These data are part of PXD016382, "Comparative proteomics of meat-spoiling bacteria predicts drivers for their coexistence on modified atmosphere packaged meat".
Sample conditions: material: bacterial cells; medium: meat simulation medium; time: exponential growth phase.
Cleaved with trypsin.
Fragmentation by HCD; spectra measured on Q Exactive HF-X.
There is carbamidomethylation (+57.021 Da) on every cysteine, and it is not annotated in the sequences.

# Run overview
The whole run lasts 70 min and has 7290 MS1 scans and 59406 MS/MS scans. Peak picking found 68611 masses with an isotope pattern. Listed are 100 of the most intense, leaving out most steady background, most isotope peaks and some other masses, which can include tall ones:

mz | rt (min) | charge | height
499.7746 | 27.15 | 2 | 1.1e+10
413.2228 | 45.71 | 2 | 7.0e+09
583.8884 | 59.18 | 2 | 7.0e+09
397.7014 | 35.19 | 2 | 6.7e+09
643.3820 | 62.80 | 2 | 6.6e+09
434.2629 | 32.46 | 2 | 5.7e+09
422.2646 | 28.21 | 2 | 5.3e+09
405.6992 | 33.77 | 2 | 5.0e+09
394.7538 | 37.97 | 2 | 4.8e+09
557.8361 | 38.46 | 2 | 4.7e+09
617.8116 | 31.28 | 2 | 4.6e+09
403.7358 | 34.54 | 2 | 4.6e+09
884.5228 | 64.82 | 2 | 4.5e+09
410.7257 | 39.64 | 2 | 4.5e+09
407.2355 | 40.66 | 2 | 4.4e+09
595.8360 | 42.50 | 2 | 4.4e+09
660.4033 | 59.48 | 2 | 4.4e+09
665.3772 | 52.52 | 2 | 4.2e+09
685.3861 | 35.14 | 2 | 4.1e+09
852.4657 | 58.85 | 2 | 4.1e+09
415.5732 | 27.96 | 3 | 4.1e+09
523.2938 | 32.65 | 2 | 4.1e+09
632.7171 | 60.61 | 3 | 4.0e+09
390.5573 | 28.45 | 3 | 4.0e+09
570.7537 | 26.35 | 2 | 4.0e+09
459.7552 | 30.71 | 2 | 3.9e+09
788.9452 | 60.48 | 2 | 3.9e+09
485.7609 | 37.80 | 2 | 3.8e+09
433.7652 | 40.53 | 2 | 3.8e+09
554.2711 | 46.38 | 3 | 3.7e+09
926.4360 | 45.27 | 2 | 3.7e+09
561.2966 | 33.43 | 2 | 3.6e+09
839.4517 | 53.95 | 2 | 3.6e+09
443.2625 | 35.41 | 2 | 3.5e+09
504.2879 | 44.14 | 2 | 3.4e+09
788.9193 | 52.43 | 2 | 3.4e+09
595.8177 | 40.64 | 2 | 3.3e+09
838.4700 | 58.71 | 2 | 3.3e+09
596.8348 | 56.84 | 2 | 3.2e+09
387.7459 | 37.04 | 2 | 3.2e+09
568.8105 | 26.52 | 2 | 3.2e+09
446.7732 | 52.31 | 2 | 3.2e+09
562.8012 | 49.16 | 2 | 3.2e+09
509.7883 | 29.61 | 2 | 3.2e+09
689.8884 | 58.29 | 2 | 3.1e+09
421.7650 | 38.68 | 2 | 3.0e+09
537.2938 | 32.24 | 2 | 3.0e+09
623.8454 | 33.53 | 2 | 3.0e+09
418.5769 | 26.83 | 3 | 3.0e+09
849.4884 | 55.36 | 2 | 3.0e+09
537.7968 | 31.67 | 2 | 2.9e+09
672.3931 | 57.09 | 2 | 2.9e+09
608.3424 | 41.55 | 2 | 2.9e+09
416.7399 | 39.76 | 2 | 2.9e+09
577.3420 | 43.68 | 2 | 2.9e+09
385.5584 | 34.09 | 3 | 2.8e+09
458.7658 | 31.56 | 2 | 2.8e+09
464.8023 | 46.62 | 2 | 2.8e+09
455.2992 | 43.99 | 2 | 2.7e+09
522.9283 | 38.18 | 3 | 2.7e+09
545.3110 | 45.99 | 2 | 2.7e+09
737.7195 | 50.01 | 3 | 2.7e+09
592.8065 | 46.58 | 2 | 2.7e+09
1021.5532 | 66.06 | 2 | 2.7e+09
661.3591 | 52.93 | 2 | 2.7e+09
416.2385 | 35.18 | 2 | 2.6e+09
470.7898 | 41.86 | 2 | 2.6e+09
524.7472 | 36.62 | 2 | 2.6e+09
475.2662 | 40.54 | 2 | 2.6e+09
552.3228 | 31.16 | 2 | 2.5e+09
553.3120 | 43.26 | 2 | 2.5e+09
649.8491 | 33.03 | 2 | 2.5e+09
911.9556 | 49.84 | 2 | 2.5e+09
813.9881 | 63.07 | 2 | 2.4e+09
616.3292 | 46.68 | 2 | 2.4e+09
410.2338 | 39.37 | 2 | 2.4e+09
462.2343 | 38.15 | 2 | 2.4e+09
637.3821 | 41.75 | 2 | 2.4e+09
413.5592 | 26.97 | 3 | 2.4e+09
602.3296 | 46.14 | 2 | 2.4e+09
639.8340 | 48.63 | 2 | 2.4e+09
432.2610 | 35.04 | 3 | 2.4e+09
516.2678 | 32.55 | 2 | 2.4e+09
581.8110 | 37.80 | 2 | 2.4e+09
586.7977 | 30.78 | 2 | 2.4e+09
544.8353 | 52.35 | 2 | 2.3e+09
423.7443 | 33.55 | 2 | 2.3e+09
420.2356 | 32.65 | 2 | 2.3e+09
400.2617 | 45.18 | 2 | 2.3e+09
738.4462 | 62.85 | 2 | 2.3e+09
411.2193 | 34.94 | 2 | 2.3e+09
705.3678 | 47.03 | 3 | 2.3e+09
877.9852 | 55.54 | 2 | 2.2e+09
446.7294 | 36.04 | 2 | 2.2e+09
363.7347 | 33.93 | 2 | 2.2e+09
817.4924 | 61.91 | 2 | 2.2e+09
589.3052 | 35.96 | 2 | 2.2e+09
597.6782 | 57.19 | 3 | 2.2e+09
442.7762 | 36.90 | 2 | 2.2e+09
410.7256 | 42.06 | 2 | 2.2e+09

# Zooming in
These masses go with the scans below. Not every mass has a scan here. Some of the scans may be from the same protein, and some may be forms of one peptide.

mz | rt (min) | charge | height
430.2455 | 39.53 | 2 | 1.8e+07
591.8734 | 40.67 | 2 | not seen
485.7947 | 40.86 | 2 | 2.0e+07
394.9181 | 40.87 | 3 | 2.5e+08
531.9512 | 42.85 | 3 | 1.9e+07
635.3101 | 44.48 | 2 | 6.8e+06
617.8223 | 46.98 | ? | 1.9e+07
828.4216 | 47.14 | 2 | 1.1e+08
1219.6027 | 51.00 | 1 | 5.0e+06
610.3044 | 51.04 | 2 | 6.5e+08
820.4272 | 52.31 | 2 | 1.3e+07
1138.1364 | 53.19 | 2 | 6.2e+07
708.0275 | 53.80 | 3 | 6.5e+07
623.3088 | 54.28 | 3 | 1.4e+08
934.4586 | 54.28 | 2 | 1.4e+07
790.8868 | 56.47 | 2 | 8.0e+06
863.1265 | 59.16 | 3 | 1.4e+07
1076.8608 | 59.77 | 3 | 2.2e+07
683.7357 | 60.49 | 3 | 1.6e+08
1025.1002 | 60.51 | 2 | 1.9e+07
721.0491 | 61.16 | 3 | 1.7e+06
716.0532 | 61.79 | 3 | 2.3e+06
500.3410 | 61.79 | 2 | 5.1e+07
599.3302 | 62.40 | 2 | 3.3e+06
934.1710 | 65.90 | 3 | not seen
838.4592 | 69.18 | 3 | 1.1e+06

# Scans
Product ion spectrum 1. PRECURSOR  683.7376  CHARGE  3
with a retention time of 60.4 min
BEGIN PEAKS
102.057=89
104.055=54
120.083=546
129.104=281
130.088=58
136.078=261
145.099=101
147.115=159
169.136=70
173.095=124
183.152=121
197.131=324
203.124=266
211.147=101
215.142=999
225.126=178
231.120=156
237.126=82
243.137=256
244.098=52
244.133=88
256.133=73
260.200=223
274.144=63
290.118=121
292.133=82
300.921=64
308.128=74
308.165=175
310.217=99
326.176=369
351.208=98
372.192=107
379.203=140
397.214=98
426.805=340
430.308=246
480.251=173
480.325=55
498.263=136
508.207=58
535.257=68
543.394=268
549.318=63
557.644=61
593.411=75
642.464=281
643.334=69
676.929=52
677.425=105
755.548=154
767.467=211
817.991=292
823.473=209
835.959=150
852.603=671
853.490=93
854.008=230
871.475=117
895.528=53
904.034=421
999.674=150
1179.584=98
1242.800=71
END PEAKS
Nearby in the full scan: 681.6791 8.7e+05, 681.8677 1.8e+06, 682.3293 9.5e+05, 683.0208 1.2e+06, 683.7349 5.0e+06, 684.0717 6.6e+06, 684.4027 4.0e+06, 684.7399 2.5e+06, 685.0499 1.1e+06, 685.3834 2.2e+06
Hits:
#1 ELTATYQDKFPLVIGILK (confidence 99%)
Annotation:
a1 102.057
imm F 120.083
y1-H2O 129.104
y1-NH3 130.088
imm Y 136.078
internal-TA-CO 145.099
y1 147.115
internal-TA 173.095
internal-PL-CO 183.152
internal-PL 211.147
a2 215.142
b2-H2O 225.126
b2 243.137
internal-QD 244.098
internal-DK 244.133
internal-TAT-H2O 256.133
y2 260.200
internal-TAT 274.144
internal-YQ 292.133
internal-PLV 310.217
b3-H2O 326.176
internal-QDK 372.192
b4-H2O 397.214
y8 2+ 426.805
y4 430.308
internal-PLVIG 480.325
b5-H2O 498.263
internal-TYQD 508.207
internal-YQDK 535.257
y5 543.394
internal-PLVIGI 593.411
y6 642.464
y12-H2O 2+ 676.929
y12-NH3 2+ 677.425
y7 755.548
y13 2+ 767.467
y14 2+ 817.991
y8 852.603
y16-NH3 2+ 895.528
y16 2+ 904.034
y9 999.674
b10-H2O 1179.584
y11 1242.800

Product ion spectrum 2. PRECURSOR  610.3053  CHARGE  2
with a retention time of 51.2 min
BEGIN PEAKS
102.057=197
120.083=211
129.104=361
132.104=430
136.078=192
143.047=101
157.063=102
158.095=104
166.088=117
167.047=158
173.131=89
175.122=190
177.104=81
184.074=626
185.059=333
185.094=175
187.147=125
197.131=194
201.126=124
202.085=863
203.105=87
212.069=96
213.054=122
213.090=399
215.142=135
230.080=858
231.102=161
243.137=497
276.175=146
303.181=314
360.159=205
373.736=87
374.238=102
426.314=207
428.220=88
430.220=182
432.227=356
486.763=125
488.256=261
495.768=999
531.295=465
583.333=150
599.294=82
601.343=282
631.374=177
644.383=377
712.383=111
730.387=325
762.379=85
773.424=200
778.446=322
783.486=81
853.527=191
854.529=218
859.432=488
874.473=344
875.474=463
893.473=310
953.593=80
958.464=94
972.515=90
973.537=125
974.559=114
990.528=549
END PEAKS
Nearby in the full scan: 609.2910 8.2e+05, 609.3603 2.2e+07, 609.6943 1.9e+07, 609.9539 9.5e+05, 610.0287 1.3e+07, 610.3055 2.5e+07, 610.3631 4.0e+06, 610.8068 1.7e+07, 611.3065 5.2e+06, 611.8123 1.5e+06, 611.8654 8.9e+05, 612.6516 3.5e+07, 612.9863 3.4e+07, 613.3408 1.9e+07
Hits:
#1 NDPDFKLEEI (confidence 99%)
Annotation:
imm E 102.057
imm F 120.083
y1 132.104
a2 202.085
b2-H2O 212.069
b2-NH3 213.054
b2 230.080
y2-H2O 243.137
internal-PDF 360.159
y8-H2O 2+ 486.763
internal-PDFK 488.256
y8 2+ 495.768
internal-PDFKL 601.343
y5 631.374
internal-PDFKLE 730.387
y6 778.446
y7 893.473
y8-H2O 972.515
y8 990.528
Likely co-fragmented peptide: KLLAPGTTAVTELVEQR/3 at m/z 609.36, with y1 175.122, y2 303.181, b4 426.314, y3 432.227, y4 531.295, y5 644.383, y6 773.424, b9 853.527, y7 874.473

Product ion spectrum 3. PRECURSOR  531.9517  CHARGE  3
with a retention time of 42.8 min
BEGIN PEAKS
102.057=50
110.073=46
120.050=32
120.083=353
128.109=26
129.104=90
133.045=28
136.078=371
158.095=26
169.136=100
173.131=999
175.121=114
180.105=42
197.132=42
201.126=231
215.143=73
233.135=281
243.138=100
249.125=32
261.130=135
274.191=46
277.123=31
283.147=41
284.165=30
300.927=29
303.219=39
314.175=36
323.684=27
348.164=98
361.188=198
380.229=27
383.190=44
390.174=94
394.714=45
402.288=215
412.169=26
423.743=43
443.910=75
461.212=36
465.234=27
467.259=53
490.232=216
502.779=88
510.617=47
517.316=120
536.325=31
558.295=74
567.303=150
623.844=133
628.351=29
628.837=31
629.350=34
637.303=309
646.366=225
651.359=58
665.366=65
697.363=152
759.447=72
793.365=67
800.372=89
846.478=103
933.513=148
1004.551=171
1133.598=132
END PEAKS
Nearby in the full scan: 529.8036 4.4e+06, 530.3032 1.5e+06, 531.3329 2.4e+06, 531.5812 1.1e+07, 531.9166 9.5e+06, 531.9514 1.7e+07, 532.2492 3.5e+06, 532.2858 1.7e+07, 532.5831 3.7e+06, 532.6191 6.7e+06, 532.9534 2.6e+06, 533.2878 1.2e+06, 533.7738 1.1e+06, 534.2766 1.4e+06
Hits:
#1 SLM(ox)IEASSIEDVRK (confidence 99%)
Annotation:
imm E 102.057
y1-H2O 129.104
a2 173.131
b2 201.126
internal-IE-CO 215.143
internal-LM(ox)-CO 233.135
internal-IE 243.138
internal-LM(ox) 261.130
b3-CH4SO 284.165
y2 303.219
internal-IEA 314.175
y5 2+ 323.684
b3 348.164
y6 2+ 380.229
internal-M(ox)IE 390.174
y3 402.288
y7 2+ 423.743
internal-M(ox)IEA 461.212
y8 2+ 467.259
y9 2+ 502.779
parent-CH4SO 3+ 510.617
y4 517.316
y10-H2O 2+ 558.295
y10 2+ 567.303
y11 2+ 623.844
y5-H2O 628.351
y5 646.366
y12-CH4SO 2+ 665.366
y12 2+ 697.363
y6 759.447
y7 846.478
y8 933.513
y9 1004.551
y10 1133.598
Likely co-fragmented peptide: LKEDCFYFEGER/3 at m/z 531.58, with y1 175.121, y3 361.188, y4 490.232, y5 637.303, b6 793.365, y6 800.372

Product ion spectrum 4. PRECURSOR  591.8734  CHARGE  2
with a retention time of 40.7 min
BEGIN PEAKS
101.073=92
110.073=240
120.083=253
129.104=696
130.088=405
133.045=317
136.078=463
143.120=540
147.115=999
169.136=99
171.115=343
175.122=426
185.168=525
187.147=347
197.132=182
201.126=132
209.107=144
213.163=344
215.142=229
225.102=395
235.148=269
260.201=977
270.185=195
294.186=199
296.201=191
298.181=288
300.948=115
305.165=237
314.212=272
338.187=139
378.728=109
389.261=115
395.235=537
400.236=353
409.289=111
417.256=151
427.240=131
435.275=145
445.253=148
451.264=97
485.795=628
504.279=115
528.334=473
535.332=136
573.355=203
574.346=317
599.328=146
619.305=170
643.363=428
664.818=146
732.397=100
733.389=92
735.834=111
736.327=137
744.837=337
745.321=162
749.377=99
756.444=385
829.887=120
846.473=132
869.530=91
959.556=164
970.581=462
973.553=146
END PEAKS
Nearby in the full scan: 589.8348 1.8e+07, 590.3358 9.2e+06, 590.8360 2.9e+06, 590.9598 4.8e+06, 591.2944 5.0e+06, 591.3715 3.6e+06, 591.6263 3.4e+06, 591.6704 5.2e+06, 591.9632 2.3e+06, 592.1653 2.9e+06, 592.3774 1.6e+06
Hits:
#1 LVTLLDKPAGR (confidence 99%)
Annotation:
y1 175.122
a2 185.168
b2 213.163
b3-H2O 296.201
b3 314.212
y7 2+ 378.728
y4 400.236
b4-H2O 409.289
y8 2+ 435.275
y9 2+ 485.795
y5 528.334
y10 2+ 535.332
y6 643.363
y7 756.444
y8 869.530
y9 970.581

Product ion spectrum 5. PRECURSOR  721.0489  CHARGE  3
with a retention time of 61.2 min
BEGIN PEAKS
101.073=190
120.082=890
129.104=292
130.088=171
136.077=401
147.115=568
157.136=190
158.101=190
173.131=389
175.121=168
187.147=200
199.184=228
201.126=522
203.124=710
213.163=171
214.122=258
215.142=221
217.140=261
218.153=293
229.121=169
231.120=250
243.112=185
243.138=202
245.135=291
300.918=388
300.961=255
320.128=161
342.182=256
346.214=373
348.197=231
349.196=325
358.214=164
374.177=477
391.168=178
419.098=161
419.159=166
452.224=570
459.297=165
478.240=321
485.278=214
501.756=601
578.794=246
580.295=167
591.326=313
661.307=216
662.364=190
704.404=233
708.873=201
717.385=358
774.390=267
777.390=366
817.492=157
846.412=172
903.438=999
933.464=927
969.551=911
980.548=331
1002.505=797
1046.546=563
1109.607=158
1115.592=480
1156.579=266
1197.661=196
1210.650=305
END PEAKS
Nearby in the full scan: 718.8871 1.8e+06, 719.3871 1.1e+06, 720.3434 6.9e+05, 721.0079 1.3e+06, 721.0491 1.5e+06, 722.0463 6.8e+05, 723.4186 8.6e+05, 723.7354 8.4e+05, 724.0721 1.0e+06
Hits:
#1 M(ox)REDILEVLISEEEIAQK (confidence 95%)
Annotation:
imm Q 101.073
y1-H2O 129.104
y1-NH3 130.088
y1 147.115
y3 346.214
b7 2+ 452.224
y4 459.297
b8 2+ 501.756
b5 661.307
y6 717.385
b6 774.390
b7 903.438
y8 933.464
b8 1002.505
y9 1046.546
b9 1115.592
b10-H2O 1210.650

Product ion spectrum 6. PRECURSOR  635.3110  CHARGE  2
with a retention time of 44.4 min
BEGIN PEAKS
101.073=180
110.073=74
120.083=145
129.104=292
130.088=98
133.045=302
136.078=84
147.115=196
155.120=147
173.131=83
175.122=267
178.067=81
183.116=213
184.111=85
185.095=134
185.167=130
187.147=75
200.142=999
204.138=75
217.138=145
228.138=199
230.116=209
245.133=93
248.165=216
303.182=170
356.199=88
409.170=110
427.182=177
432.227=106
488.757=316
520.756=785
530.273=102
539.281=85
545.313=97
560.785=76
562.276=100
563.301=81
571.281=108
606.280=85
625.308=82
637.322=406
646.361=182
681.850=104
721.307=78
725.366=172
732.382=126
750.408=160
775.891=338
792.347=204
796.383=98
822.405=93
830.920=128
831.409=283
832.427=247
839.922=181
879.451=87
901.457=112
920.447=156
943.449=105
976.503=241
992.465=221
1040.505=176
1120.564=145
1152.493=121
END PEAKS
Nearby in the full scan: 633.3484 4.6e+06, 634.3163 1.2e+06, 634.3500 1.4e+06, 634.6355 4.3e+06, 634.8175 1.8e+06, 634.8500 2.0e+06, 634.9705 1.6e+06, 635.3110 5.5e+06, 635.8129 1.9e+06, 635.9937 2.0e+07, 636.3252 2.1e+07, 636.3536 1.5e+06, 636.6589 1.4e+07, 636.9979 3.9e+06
Hits:
#1 GATPFM(ox)M(ox)DLVR (confidence 99%)
Annotation:
a2 101.073
imm F 120.083
y1 175.122
b3 230.116
y8-CH4SO 2+ 488.757
y8 2+ 520.756
y9-CH4SO 2+ 539.281
y9-H2O 2+ 562.276
y9 2+ 571.281
y6-CH4SO 732.382
y6 796.383
y7-CH4SO 879.451
y7 943.449
y8-CH4SO 976.503
y8 1040.505
Likely co-fragmented peptide: HGMTPIICCGETLEQR/3 at m/z 634.64, with y2 303.182, b4 427.182, y3 432.227, y4 545.313, b6 637.322, y5 646.361, b7 750.408, y7 832.427, y8 992.465, y9 1152.493

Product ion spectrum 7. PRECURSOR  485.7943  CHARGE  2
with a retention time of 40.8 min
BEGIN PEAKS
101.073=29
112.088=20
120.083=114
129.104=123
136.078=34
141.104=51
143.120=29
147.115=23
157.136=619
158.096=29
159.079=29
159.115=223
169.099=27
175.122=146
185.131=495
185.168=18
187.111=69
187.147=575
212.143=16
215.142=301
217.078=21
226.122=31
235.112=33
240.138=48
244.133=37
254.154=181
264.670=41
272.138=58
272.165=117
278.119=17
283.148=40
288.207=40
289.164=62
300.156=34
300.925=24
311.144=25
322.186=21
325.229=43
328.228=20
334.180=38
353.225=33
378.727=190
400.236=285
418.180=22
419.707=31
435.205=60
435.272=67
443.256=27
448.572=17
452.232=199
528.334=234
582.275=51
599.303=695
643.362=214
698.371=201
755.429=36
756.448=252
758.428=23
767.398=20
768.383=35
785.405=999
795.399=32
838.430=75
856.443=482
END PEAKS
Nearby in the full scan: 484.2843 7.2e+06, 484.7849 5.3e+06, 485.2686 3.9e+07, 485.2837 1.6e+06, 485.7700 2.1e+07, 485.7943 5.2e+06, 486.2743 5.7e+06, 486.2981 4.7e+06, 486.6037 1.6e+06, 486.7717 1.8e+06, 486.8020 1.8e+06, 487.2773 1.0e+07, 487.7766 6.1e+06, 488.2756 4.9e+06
Compared with scan 4, this peptide measures about 212.16 Da lighter. Shared peaks include that scan's y1, y4, y5, y6, y7, y7 2+ and y8 2+.
Hits:
#1 TLLDKPAGR (confidence 99%)
Annotation:
imm R-NH3 112.088
y1-NH3 158.096
y1 175.122
a2 187.147
b2 215.142
internal-PAG 226.122
y5 2+ 264.670
y6 2+ 322.186
b3 328.228
y7 2+ 378.727
y4 400.236
y8 2+ 435.272
b4 443.256
y5 528.334
y6 643.362
y7 756.448

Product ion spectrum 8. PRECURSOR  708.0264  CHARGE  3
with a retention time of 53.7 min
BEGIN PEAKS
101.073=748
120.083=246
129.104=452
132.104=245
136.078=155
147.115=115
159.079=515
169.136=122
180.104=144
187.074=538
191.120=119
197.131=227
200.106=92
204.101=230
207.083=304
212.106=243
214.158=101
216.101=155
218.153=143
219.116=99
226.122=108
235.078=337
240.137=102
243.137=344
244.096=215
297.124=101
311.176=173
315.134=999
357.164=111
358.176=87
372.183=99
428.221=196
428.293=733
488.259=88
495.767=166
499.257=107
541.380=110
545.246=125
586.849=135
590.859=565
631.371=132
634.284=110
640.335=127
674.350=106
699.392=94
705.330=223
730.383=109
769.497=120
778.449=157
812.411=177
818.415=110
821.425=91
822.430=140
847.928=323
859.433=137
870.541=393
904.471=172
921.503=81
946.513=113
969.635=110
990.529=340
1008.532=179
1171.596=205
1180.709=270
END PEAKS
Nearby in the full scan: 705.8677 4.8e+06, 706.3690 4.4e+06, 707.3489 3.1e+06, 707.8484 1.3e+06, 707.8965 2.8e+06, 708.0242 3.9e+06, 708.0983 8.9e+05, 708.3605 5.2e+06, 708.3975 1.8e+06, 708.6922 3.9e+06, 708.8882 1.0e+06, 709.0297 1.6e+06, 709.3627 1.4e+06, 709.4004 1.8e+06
Compared with scan 2, the neutral mass is about 902.46 Da heavier. Recurring here: scan 2's y1, y5, y6, y8 and y8 2+.
Hits:
#1 DAQIAFEKNDPDFKLEEI (confidence 99%)
Annotation:
imm Q 101.073
imm F 120.083
y1 132.104
a2 159.079
b2 187.074
y2-H2O 243.137
b3-H2O 297.124
b3 315.134
internal-KND 358.176
y3-H2O 372.183
b4 428.221
internal-PDFK 488.259
y8 2+ 495.767
b5 499.257
y5 631.371
y11 2+ 674.350
internal-PDFKLE 730.383
y6 778.449
y13 2+ 812.411
y14 2+ 847.928
y15 2+ 904.471
y8 990.529

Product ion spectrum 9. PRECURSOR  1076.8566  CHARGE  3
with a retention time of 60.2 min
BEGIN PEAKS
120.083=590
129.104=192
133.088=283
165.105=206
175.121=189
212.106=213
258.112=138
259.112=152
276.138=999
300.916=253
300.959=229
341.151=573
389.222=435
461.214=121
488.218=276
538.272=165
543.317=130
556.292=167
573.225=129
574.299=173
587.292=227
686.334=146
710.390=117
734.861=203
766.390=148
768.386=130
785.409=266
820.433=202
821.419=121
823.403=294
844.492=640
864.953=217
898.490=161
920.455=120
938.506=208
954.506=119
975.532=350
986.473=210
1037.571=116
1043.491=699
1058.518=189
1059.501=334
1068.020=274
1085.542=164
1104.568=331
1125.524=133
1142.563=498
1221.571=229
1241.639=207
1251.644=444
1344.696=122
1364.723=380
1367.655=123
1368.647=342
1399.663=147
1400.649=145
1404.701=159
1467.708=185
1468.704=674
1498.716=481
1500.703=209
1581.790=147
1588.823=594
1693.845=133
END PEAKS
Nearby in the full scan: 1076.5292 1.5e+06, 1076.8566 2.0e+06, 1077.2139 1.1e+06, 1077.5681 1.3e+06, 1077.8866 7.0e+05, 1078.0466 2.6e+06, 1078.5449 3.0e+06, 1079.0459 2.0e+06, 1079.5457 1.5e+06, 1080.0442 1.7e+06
Hits:
#1 VVDIEVDHACFNVPNEFVVGYGLDYAER as its M+2 isotope (confidence 60%)
#2 VVDIEVDHACFNVPN(deam)EFVVGYGLDYAER as its M+1 isotope (confidence 30%)
The 1 Da shift has two readings: isotope or deamidation.
Annotation, assuming the first:
imm F 120.083
y1 175.121
internal-PNE 341.151
internal-PNEF 488.218
y4 538.272
internal-PNEFV 587.292
y12-NH3 2+ 686.334
y6 766.390
y7 823.403
y8 986.473
y9 1043.491
y10-NH3 1125.524
y10 1142.563
y11 1241.639
b12 1399.663
y24 2+ 1400.649
b13 1498.716
y13-NH3 1500.703

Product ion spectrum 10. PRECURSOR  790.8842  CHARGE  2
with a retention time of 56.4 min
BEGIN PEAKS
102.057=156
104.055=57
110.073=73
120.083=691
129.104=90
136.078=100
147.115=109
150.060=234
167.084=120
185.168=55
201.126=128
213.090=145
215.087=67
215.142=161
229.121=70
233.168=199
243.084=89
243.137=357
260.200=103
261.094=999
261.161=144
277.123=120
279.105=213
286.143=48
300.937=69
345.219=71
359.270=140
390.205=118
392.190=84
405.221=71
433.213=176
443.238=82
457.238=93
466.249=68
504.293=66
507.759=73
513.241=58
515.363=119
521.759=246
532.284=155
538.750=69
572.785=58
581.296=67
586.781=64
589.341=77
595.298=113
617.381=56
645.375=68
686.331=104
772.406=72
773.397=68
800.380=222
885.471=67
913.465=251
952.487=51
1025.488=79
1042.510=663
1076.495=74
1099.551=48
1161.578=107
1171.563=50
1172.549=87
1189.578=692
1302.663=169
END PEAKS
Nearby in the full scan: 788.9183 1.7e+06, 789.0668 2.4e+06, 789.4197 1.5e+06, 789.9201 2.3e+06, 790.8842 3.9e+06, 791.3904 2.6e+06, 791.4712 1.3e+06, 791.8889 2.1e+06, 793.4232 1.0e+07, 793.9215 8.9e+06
Hits:
#1 LTNHGYNIEFIEM (confidence 99%)
Annotation:
imm E 102.057
imm M 104.055
imm H 110.073
imm F 120.083
imm Y 136.078
y1 150.060
b2 215.142
internal-FI-CO 233.168
internal-IE 243.137
y2-H2O 261.094
internal-FI 261.161
internal-EF 277.123
y2 279.105
internal-IEF 390.205
y3 392.190
b8 2+ 457.238
b4 466.249
b9-NH3 2+ 513.241
b9 2+ 521.759
b10-NH3 2+ 586.781
b10 2+ 595.298
b6 686.331
b7 800.380
a8 885.471
b8 913.465
b9-NH3 1025.488
b9 1042.510
a10 1161.578
b10-H2O 1171.563
b10-NH3 1172.549
b10 1189.578
b11 1302.663

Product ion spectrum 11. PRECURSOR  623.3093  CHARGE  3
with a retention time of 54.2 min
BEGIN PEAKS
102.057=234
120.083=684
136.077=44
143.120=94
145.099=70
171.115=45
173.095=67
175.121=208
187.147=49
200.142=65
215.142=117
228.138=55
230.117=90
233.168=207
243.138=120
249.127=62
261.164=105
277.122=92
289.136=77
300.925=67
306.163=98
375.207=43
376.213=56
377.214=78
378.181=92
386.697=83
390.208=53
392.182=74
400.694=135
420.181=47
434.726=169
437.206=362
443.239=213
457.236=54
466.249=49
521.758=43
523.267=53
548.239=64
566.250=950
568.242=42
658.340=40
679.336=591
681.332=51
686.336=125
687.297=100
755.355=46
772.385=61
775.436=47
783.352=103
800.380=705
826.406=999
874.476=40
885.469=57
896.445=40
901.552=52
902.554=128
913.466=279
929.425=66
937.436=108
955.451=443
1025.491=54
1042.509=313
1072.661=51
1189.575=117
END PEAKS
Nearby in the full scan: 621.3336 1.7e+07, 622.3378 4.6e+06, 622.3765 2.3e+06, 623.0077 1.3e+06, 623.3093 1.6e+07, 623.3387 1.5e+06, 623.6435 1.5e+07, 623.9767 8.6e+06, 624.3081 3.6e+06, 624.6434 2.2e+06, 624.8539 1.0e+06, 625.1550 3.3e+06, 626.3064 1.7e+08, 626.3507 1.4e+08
Relative to scan 10, this peptide measures about 287.15 Da heavier. The peaks in common include that scan's b4, b6, b7, b8, b8 2+, b9, b9 2+ and b10. Moved by the same mass: that scan's y1 to 437.206 (y3 here), y2 to 566.250 (y4 here), y3 to 679.336 (y5 here).
Hits:
#1 LTNHGYNIEFIEMMR (confidence 99%)
Annotation:
imm E 102.057
imm F 120.083
imm Y 136.077
y1 175.121
a2 187.147
internal-NI-CO 200.142
b2 215.142
internal-NI 228.138
internal-FI-CO 233.168
internal-IE 243.138
internal-EF-CO 249.127
internal-FI 261.164
internal-EF 277.122
y2-NH3 289.136
y2 306.163
internal-IEF 390.208
b7-NH3 2+ 392.182
b7 2+ 400.694
y3-NH3 420.181
y3 437.206
b8 2+ 457.236
b4 466.249
b9 2+ 521.758
b5 523.267
y4-H2O 548.239
y4 566.250
a6 658.340
y5 679.336
b6 686.336
a7 772.385
b7-NH3 783.352
b7 800.380
y6 826.406
a8 885.469
b8-NH3 896.445
b8 913.466
y7-H2O 937.436
y7 955.451
b9-NH3 1025.491
b9 1042.509
b10 1189.575

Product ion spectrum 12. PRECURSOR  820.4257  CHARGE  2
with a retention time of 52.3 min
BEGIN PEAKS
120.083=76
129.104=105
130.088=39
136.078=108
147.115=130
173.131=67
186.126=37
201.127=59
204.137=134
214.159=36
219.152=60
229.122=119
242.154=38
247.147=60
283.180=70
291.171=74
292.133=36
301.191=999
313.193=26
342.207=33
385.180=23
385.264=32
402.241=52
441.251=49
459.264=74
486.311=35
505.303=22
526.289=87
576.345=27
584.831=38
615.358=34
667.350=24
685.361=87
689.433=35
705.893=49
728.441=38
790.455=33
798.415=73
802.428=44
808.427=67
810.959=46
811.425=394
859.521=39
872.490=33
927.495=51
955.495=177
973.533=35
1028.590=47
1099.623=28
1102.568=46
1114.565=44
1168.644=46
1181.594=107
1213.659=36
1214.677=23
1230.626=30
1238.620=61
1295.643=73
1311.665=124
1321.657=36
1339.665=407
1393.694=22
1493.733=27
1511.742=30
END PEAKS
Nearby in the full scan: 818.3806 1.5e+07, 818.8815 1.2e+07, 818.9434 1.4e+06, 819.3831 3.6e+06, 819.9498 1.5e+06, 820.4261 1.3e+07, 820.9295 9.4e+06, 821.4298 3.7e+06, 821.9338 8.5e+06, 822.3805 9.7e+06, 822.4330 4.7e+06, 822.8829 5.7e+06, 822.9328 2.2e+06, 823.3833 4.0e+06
Hits:
#1 VFYQENMIETPLR (confidence 90%)
Annotation:
imm F 120.083
imm Y 136.078
a2 219.152
b2 247.147
y3 385.264
y4 486.311
y5 615.358
y6 728.441
parent-H2O 2+ 811.425
y8 973.533
y9 1102.568
y10 1230.626
y11 1393.694

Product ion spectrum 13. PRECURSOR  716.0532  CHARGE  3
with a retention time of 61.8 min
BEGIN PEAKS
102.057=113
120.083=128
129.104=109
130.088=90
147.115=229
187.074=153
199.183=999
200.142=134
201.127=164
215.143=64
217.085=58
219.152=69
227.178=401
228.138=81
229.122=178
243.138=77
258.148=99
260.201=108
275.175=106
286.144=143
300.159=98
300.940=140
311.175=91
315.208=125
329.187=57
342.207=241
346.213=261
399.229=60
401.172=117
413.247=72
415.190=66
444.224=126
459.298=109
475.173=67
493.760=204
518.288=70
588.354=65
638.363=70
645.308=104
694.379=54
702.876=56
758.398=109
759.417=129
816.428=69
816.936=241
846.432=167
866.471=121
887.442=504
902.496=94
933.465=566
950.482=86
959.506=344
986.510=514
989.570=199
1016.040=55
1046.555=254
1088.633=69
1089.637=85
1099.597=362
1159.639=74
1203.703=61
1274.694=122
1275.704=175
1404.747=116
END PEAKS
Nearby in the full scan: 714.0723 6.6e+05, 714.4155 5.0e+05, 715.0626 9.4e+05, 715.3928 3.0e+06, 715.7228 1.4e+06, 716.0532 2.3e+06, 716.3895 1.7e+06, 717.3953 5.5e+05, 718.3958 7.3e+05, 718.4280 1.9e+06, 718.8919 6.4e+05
Hits:
#1 MREDILEVLISEEEIAQK as its M+1 isotope (confidence 99%)
Annotation:
imm E 102.057
y1-H2O 129.104
y1-NH3 130.088
y1 147.115
y2-NH3 258.148
y2 275.175
y3-NH3 329.187
internal-DIL 342.207
y3 346.213
b7 2+ 444.224
y4 459.298
internal-SEEE 475.173
b8 2+ 493.760
b5 645.308
y12 2+ 694.379
b6 758.398
y7 846.432
b7 887.442
y8 933.465
b8 986.510
y9 1046.555
b9 1099.597
y10 1159.639

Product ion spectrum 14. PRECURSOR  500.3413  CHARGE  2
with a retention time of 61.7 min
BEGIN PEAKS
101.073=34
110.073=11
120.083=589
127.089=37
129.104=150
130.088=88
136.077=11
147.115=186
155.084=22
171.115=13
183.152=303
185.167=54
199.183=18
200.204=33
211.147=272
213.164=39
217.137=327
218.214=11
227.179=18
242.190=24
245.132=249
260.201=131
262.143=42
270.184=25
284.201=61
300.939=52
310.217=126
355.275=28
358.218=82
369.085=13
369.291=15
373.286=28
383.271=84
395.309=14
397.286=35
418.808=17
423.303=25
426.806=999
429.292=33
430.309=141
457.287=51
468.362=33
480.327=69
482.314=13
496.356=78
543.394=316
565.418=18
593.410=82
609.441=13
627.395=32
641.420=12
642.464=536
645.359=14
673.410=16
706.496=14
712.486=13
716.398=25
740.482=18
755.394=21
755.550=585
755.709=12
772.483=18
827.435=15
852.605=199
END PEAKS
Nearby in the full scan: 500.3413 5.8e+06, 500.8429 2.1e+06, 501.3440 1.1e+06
Relative to scan 1, the neutral mass is about 1049.52 Da lighter. The peaks in common include scan 1's y1, y2, y4, y5, y6, y7, y8 and y8 2+.
Hits:
#1 FPLVIGILK (confidence 99%)
Annotation:
imm F 120.083
y1-H2O 129.104
y1-NH3 130.088
y1 147.115
internal-IG 171.115
internal-PL-CO 183.152
internal-LV-CO 185.167
internal-IL-CO 199.183
internal-PL 211.147
internal-LV 213.164
a2 217.137
internal-IL 227.179
y2-H2O 242.190
b2 245.132
y2 260.201
internal-VIG 270.184
internal-IGI 284.201
internal-PLV 310.217
y3-H2O 355.275
b3 358.218
y3 373.286
internal-LVIG 383.271
internal-IGIL 397.286
internal-PLVI 423.303
y8 2+ 426.806
a4 429.292
y4 430.309
b4 457.287
internal-PLVIG 480.327
y5 543.394
internal-PLVIGI 593.410
b6 627.395
y6 642.464
a7 712.486
b7 740.482
y7 755.550
y8 852.605

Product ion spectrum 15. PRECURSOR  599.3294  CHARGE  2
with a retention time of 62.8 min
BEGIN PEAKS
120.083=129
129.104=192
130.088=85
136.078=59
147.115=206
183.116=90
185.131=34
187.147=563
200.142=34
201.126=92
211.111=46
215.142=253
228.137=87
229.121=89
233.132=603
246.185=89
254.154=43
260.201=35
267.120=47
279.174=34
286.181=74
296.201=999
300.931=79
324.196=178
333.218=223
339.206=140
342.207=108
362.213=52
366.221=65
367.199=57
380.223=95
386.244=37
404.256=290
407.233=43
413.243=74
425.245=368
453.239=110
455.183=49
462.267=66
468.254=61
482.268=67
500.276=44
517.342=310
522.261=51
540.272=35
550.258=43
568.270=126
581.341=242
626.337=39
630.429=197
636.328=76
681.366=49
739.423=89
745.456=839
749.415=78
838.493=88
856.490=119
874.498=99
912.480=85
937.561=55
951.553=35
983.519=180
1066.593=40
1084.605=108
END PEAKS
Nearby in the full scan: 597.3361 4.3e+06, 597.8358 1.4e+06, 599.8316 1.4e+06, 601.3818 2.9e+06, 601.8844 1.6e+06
Hits:
#1 TLAYLMNMLK (confidence 99%)
Annotation:
y1-H2O 129.104
y1-NH3 130.088
imm Y 136.078
y1 147.115
a2 187.147
b2 215.142
y2 260.201
b3 286.181
y5 636.328
y6 749.415
y7 912.480
y8 983.519

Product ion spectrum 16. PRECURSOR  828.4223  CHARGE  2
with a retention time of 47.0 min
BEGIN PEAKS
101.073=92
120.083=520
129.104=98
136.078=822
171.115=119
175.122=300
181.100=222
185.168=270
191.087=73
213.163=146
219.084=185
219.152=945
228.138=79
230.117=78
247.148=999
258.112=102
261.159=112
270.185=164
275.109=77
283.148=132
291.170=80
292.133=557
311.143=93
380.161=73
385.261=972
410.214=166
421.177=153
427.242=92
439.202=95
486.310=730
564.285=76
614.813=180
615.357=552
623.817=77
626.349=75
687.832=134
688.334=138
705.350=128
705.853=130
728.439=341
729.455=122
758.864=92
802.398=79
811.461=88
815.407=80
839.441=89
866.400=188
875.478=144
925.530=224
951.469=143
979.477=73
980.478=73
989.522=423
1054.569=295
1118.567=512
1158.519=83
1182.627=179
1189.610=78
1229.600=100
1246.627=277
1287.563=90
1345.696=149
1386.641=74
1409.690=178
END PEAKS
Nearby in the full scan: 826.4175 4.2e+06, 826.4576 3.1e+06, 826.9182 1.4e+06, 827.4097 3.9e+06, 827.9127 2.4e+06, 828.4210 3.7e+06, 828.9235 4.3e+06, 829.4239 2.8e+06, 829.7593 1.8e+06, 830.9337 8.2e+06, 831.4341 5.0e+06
Against scan 12, this peptide measures about 15.99 Da heavier. The peaks in common include that scan's b2, y3, y4, y5 and y6. Shifted by that mass: scan 12's y8 to 989.522, y9 to 1118.567, y10 to 1246.627, y11 to 1409.690.
Hits:
#1 VFYQENM(ox)IETPLR (confidence 99%)
Annotation:
imm Q 101.073
imm F 120.083
imm Y 136.078
y1 175.122
a2 219.152
internal-QE-CO 230.117
b2 247.148
internal-QE 258.112
internal-FY-CO 283.148
internal-YQ 292.133
internal-FY 311.143
y3 385.261
b3 410.214
internal-YQE 421.177
internal-FYQ 439.202
y4 486.310
y10-H2O 2+ 614.813
y5 615.357
y10 2+ 623.817
y11 2+ 705.350
y11 2+ 13C 705.853
y6 728.439
y7 875.478
y8-CH4SO 925.530
y8 989.522
y9-CH4SO 1054.569
y9 1118.567
y10-CH4SO 1182.627
y10-NH3 1229.600
y10 1246.627
y11-CH4SO 1345.696
y11 1409.690

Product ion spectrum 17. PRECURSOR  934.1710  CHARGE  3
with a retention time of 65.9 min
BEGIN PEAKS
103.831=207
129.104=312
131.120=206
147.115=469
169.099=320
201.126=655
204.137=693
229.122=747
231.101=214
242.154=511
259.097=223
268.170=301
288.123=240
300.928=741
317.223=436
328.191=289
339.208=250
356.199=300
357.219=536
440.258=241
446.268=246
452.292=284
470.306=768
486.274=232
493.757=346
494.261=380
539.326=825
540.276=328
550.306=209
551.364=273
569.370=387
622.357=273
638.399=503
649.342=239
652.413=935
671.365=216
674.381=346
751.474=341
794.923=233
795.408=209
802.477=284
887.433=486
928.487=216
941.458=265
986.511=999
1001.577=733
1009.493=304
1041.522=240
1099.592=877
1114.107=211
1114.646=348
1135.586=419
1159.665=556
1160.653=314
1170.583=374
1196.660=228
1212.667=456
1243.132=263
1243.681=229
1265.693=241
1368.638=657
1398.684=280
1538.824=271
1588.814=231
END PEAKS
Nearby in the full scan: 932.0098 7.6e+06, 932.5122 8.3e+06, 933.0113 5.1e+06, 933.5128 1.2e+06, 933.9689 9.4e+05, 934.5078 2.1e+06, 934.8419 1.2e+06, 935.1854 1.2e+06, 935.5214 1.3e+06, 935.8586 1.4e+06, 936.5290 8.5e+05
Hits:
#1 MREDILEVLISEEEIAQKVEELGK (confidence 99%)
Annotation:
y1-H2O 129.104
y1 147.115
y2 204.137
y3 317.223
internal-KVE-H2O 339.208
internal-KVE 357.219
y4 446.268
b8 2+ 493.757
b8 2+ 13C 494.261
b9 2+ 550.306
y11 2+ 622.357
y6 674.381
y14 2+ 794.923
y7 802.477
b7 887.433
parent-NH3 3+ 928.487
b8 986.511
y9 1001.577
b9 1099.592
y10 1114.646
b10 1212.667
y14 1588.814

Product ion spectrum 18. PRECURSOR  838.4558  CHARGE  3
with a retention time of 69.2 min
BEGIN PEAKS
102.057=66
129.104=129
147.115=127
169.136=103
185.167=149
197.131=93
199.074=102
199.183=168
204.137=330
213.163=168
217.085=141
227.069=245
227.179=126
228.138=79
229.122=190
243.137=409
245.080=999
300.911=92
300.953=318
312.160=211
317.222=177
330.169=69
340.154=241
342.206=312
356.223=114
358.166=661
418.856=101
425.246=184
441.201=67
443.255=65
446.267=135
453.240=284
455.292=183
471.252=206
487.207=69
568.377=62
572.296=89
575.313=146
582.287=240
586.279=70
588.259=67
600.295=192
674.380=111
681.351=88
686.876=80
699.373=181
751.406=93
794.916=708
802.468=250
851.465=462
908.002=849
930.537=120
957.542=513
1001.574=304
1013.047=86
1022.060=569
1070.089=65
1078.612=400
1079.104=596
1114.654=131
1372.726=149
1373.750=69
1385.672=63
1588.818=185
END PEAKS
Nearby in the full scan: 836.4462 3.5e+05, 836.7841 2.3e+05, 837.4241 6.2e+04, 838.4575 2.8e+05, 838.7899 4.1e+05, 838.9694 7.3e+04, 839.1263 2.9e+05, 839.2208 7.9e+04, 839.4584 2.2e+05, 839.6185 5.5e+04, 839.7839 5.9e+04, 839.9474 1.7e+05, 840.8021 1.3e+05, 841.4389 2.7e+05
Against scan 17, the neutral mass is about 287.15 Da lighter. Recurring here: scan 17's y2, y3, y4, y6, y9, y10, y14 and y14 2+. Shifted by that mass: that scan's b7 to 600.295 (b5 here), b8 to 699.373 (b6 here).
Hits:
#1 EDILEVLISEEEIAQKVEELGK (confidence 99%)
Annotation:
a1 102.057
y1-H2O 129.104
y1 147.115
internal-VL-CO 185.167
internal-IL-CO 199.183
y2 204.137
internal-VL 213.163
a2 217.085
b2-H2O 227.069
internal-IL 227.179
internal-DI 229.122
internal-LE 243.137
b2 245.080
y3 317.222
a3 330.169
b3-H2O 340.154
internal-DIL 342.206
internal-ILE 356.223
b3 358.166
a4 443.255
y4 446.267
b4-H2O 453.240
internal-ILEV 455.292
b4 471.252
a5 572.296
y5 575.313
b5-H2O 582.287
b5 600.295
y6 674.380
b6-H2O 681.351
y12 2+ 686.876
b6 699.373
y13 2+ 751.406
y14 2+ 794.916
y15 2+ 851.465
y16 2+ 908.002
y8 930.537
y17 2+ 957.542
y9 1001.574
y18-H2O 2+ 1013.047
y18 2+ 1022.060
y19-NH3 2+ 1070.089
y19 2+ 1078.612
y10 1114.654
y14 1588.818

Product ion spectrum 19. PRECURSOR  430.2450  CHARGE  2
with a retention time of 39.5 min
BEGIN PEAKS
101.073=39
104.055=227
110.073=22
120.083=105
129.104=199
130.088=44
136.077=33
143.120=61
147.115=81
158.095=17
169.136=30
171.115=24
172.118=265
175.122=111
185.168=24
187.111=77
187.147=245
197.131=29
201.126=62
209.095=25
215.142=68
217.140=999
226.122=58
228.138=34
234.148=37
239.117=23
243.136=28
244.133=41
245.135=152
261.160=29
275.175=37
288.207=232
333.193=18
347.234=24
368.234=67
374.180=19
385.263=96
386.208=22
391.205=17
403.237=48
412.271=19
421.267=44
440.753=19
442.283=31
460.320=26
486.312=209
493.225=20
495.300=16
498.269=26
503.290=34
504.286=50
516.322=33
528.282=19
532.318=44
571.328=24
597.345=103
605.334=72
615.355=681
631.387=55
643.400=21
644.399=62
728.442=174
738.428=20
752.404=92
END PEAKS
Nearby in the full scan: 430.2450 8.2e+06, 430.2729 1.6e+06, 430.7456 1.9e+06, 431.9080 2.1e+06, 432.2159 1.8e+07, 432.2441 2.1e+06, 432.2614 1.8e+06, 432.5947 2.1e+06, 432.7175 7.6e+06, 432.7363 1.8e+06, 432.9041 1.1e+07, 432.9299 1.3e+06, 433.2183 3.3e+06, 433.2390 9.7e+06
Relative to scan 12, this peptide measures about 780.36 Da lighter. Shared peaks include scan 12's y3, y4, y5 and y6.
Hits:
#1 MIETPLR (confidence 99%)
Annotation:
imm M 104.055
y1-NH3 158.095
y1 175.122
internal-IE-CO 215.142
a2 217.140
internal-IE 243.136
b2 245.135
y2 288.207
y3-NH3 368.234
b3 374.180
y3 385.263
y4 486.312
y5-H2O 597.345
y5 615.355
y6 728.442

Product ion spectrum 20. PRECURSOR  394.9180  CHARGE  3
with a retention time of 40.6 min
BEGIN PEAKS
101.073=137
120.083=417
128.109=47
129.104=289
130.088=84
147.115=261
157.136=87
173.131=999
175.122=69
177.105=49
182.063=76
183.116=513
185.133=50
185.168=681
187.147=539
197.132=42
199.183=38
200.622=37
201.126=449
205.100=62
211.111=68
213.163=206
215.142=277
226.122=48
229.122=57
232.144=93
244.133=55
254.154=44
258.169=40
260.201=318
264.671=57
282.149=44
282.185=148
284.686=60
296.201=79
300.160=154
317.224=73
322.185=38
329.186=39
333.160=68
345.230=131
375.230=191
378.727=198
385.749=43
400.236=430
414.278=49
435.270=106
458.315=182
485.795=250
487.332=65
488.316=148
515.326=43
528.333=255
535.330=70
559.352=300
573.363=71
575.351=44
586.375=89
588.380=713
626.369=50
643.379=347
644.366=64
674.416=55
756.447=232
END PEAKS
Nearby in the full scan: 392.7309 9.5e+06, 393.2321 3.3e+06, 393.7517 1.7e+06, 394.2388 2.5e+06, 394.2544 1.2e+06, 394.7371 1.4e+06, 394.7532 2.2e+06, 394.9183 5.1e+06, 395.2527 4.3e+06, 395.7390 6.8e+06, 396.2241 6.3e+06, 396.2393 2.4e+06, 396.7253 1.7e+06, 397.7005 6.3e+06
The same neutral mass as scan 4, at another charge and at about the same time. Recurring here: scan 4's y1, y4, y5, y7, y7 2+, y8 2+, y9 2+ and y10 2+.
Hits:
#1 LVTLLDKPAGR (confidence 99%)
Annotation:
y1 175.122
a2 185.168
y4 2+ 200.622
b2 213.163
internal-PAG 226.122
y2 232.144
y5 2+ 264.671
b3-H2O 296.201
y6 2+ 322.185
y7 2+ 378.727
y4 400.236
y8 2+ 435.270
y9 2+ 485.795
y5 528.333
y10 2+ 535.330
y7 756.447
Likely co-fragmented peptide: FGQILGR/2 at m/z 395.74, with b2 205.100, b3 333.160, y3 345.230, y4 458.315, y5 586.375

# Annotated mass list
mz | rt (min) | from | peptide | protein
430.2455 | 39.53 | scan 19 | MIETPLR | rnpZA
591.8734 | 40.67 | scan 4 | LVTLLDKPAGR | hpt
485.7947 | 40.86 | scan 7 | TLLDKPAGR | hpt
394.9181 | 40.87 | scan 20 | LVTLLDKPAGR | hpt
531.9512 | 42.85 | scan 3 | SLM(ox)IEASSIEDVRK | rnpZA
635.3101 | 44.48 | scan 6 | GATPFM(ox)M(ox)DLVR | hpt
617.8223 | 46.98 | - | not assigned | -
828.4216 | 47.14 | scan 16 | VFYQENM(ox)IETPLR | rnpZA
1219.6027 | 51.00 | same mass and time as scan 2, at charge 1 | NDPDFKLEEI | rnpZA
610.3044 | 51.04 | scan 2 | NDPDFKLEEI | rnpZA
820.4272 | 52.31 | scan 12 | VFYQENMIETPLR | rnpZA
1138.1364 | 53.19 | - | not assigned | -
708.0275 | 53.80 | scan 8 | DAQIAFEKNDPDFKLEEI | rnpZA
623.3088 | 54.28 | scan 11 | LTNHGYNIEFIEMMR | rnpZA
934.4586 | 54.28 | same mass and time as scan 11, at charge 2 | LTNHGYNIEFIEMMR | rnpZA
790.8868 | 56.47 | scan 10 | LTNHGYNIEFIEM | rnpZA
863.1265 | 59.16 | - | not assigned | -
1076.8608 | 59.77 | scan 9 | VVDIEVDHACFNVPNEFVVGYGLDYAER as its M+2 isotope (uncertain) | hpt
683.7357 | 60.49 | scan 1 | ELTATYQDKFPLVIGILK | hpt
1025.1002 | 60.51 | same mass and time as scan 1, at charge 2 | ELTATYQDKFPLVIGILK | hpt
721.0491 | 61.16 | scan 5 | M(ox)REDILEVLISEEEIAQK | hpt
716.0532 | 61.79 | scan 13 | MREDILEVLISEEEIAQK as its M+1 isotope | hpt
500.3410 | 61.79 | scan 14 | FPLVIGILK | hpt
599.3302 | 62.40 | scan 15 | TLAYLMNMLK | hpt
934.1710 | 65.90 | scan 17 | MREDILEVLISEEEIAQKVEELGK | hpt
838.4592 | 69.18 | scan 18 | EDILEVLISEEEIAQKVEELGK | hpt

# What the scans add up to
- Scans 1, 4, 5, 6, 7, 9, 13, 14, 15, 17, 18 and 20: 10 peptides of Hypoxanthine phosphoribosyltransferase (hpt, A0A1D2L0M0). These scans cover residues 1-53, 106-115 and 124-162 of its 179 residues.
- Scans 2, 3, 8, 10, 11, 12, 16 and 19: 7 peptides of DNA-directed RNA polymerase subunit epsilon (rnpZA, A0A1D2KQ32). These scans cover residues 5-17, 22-35 and 37-69 of its 69 residues.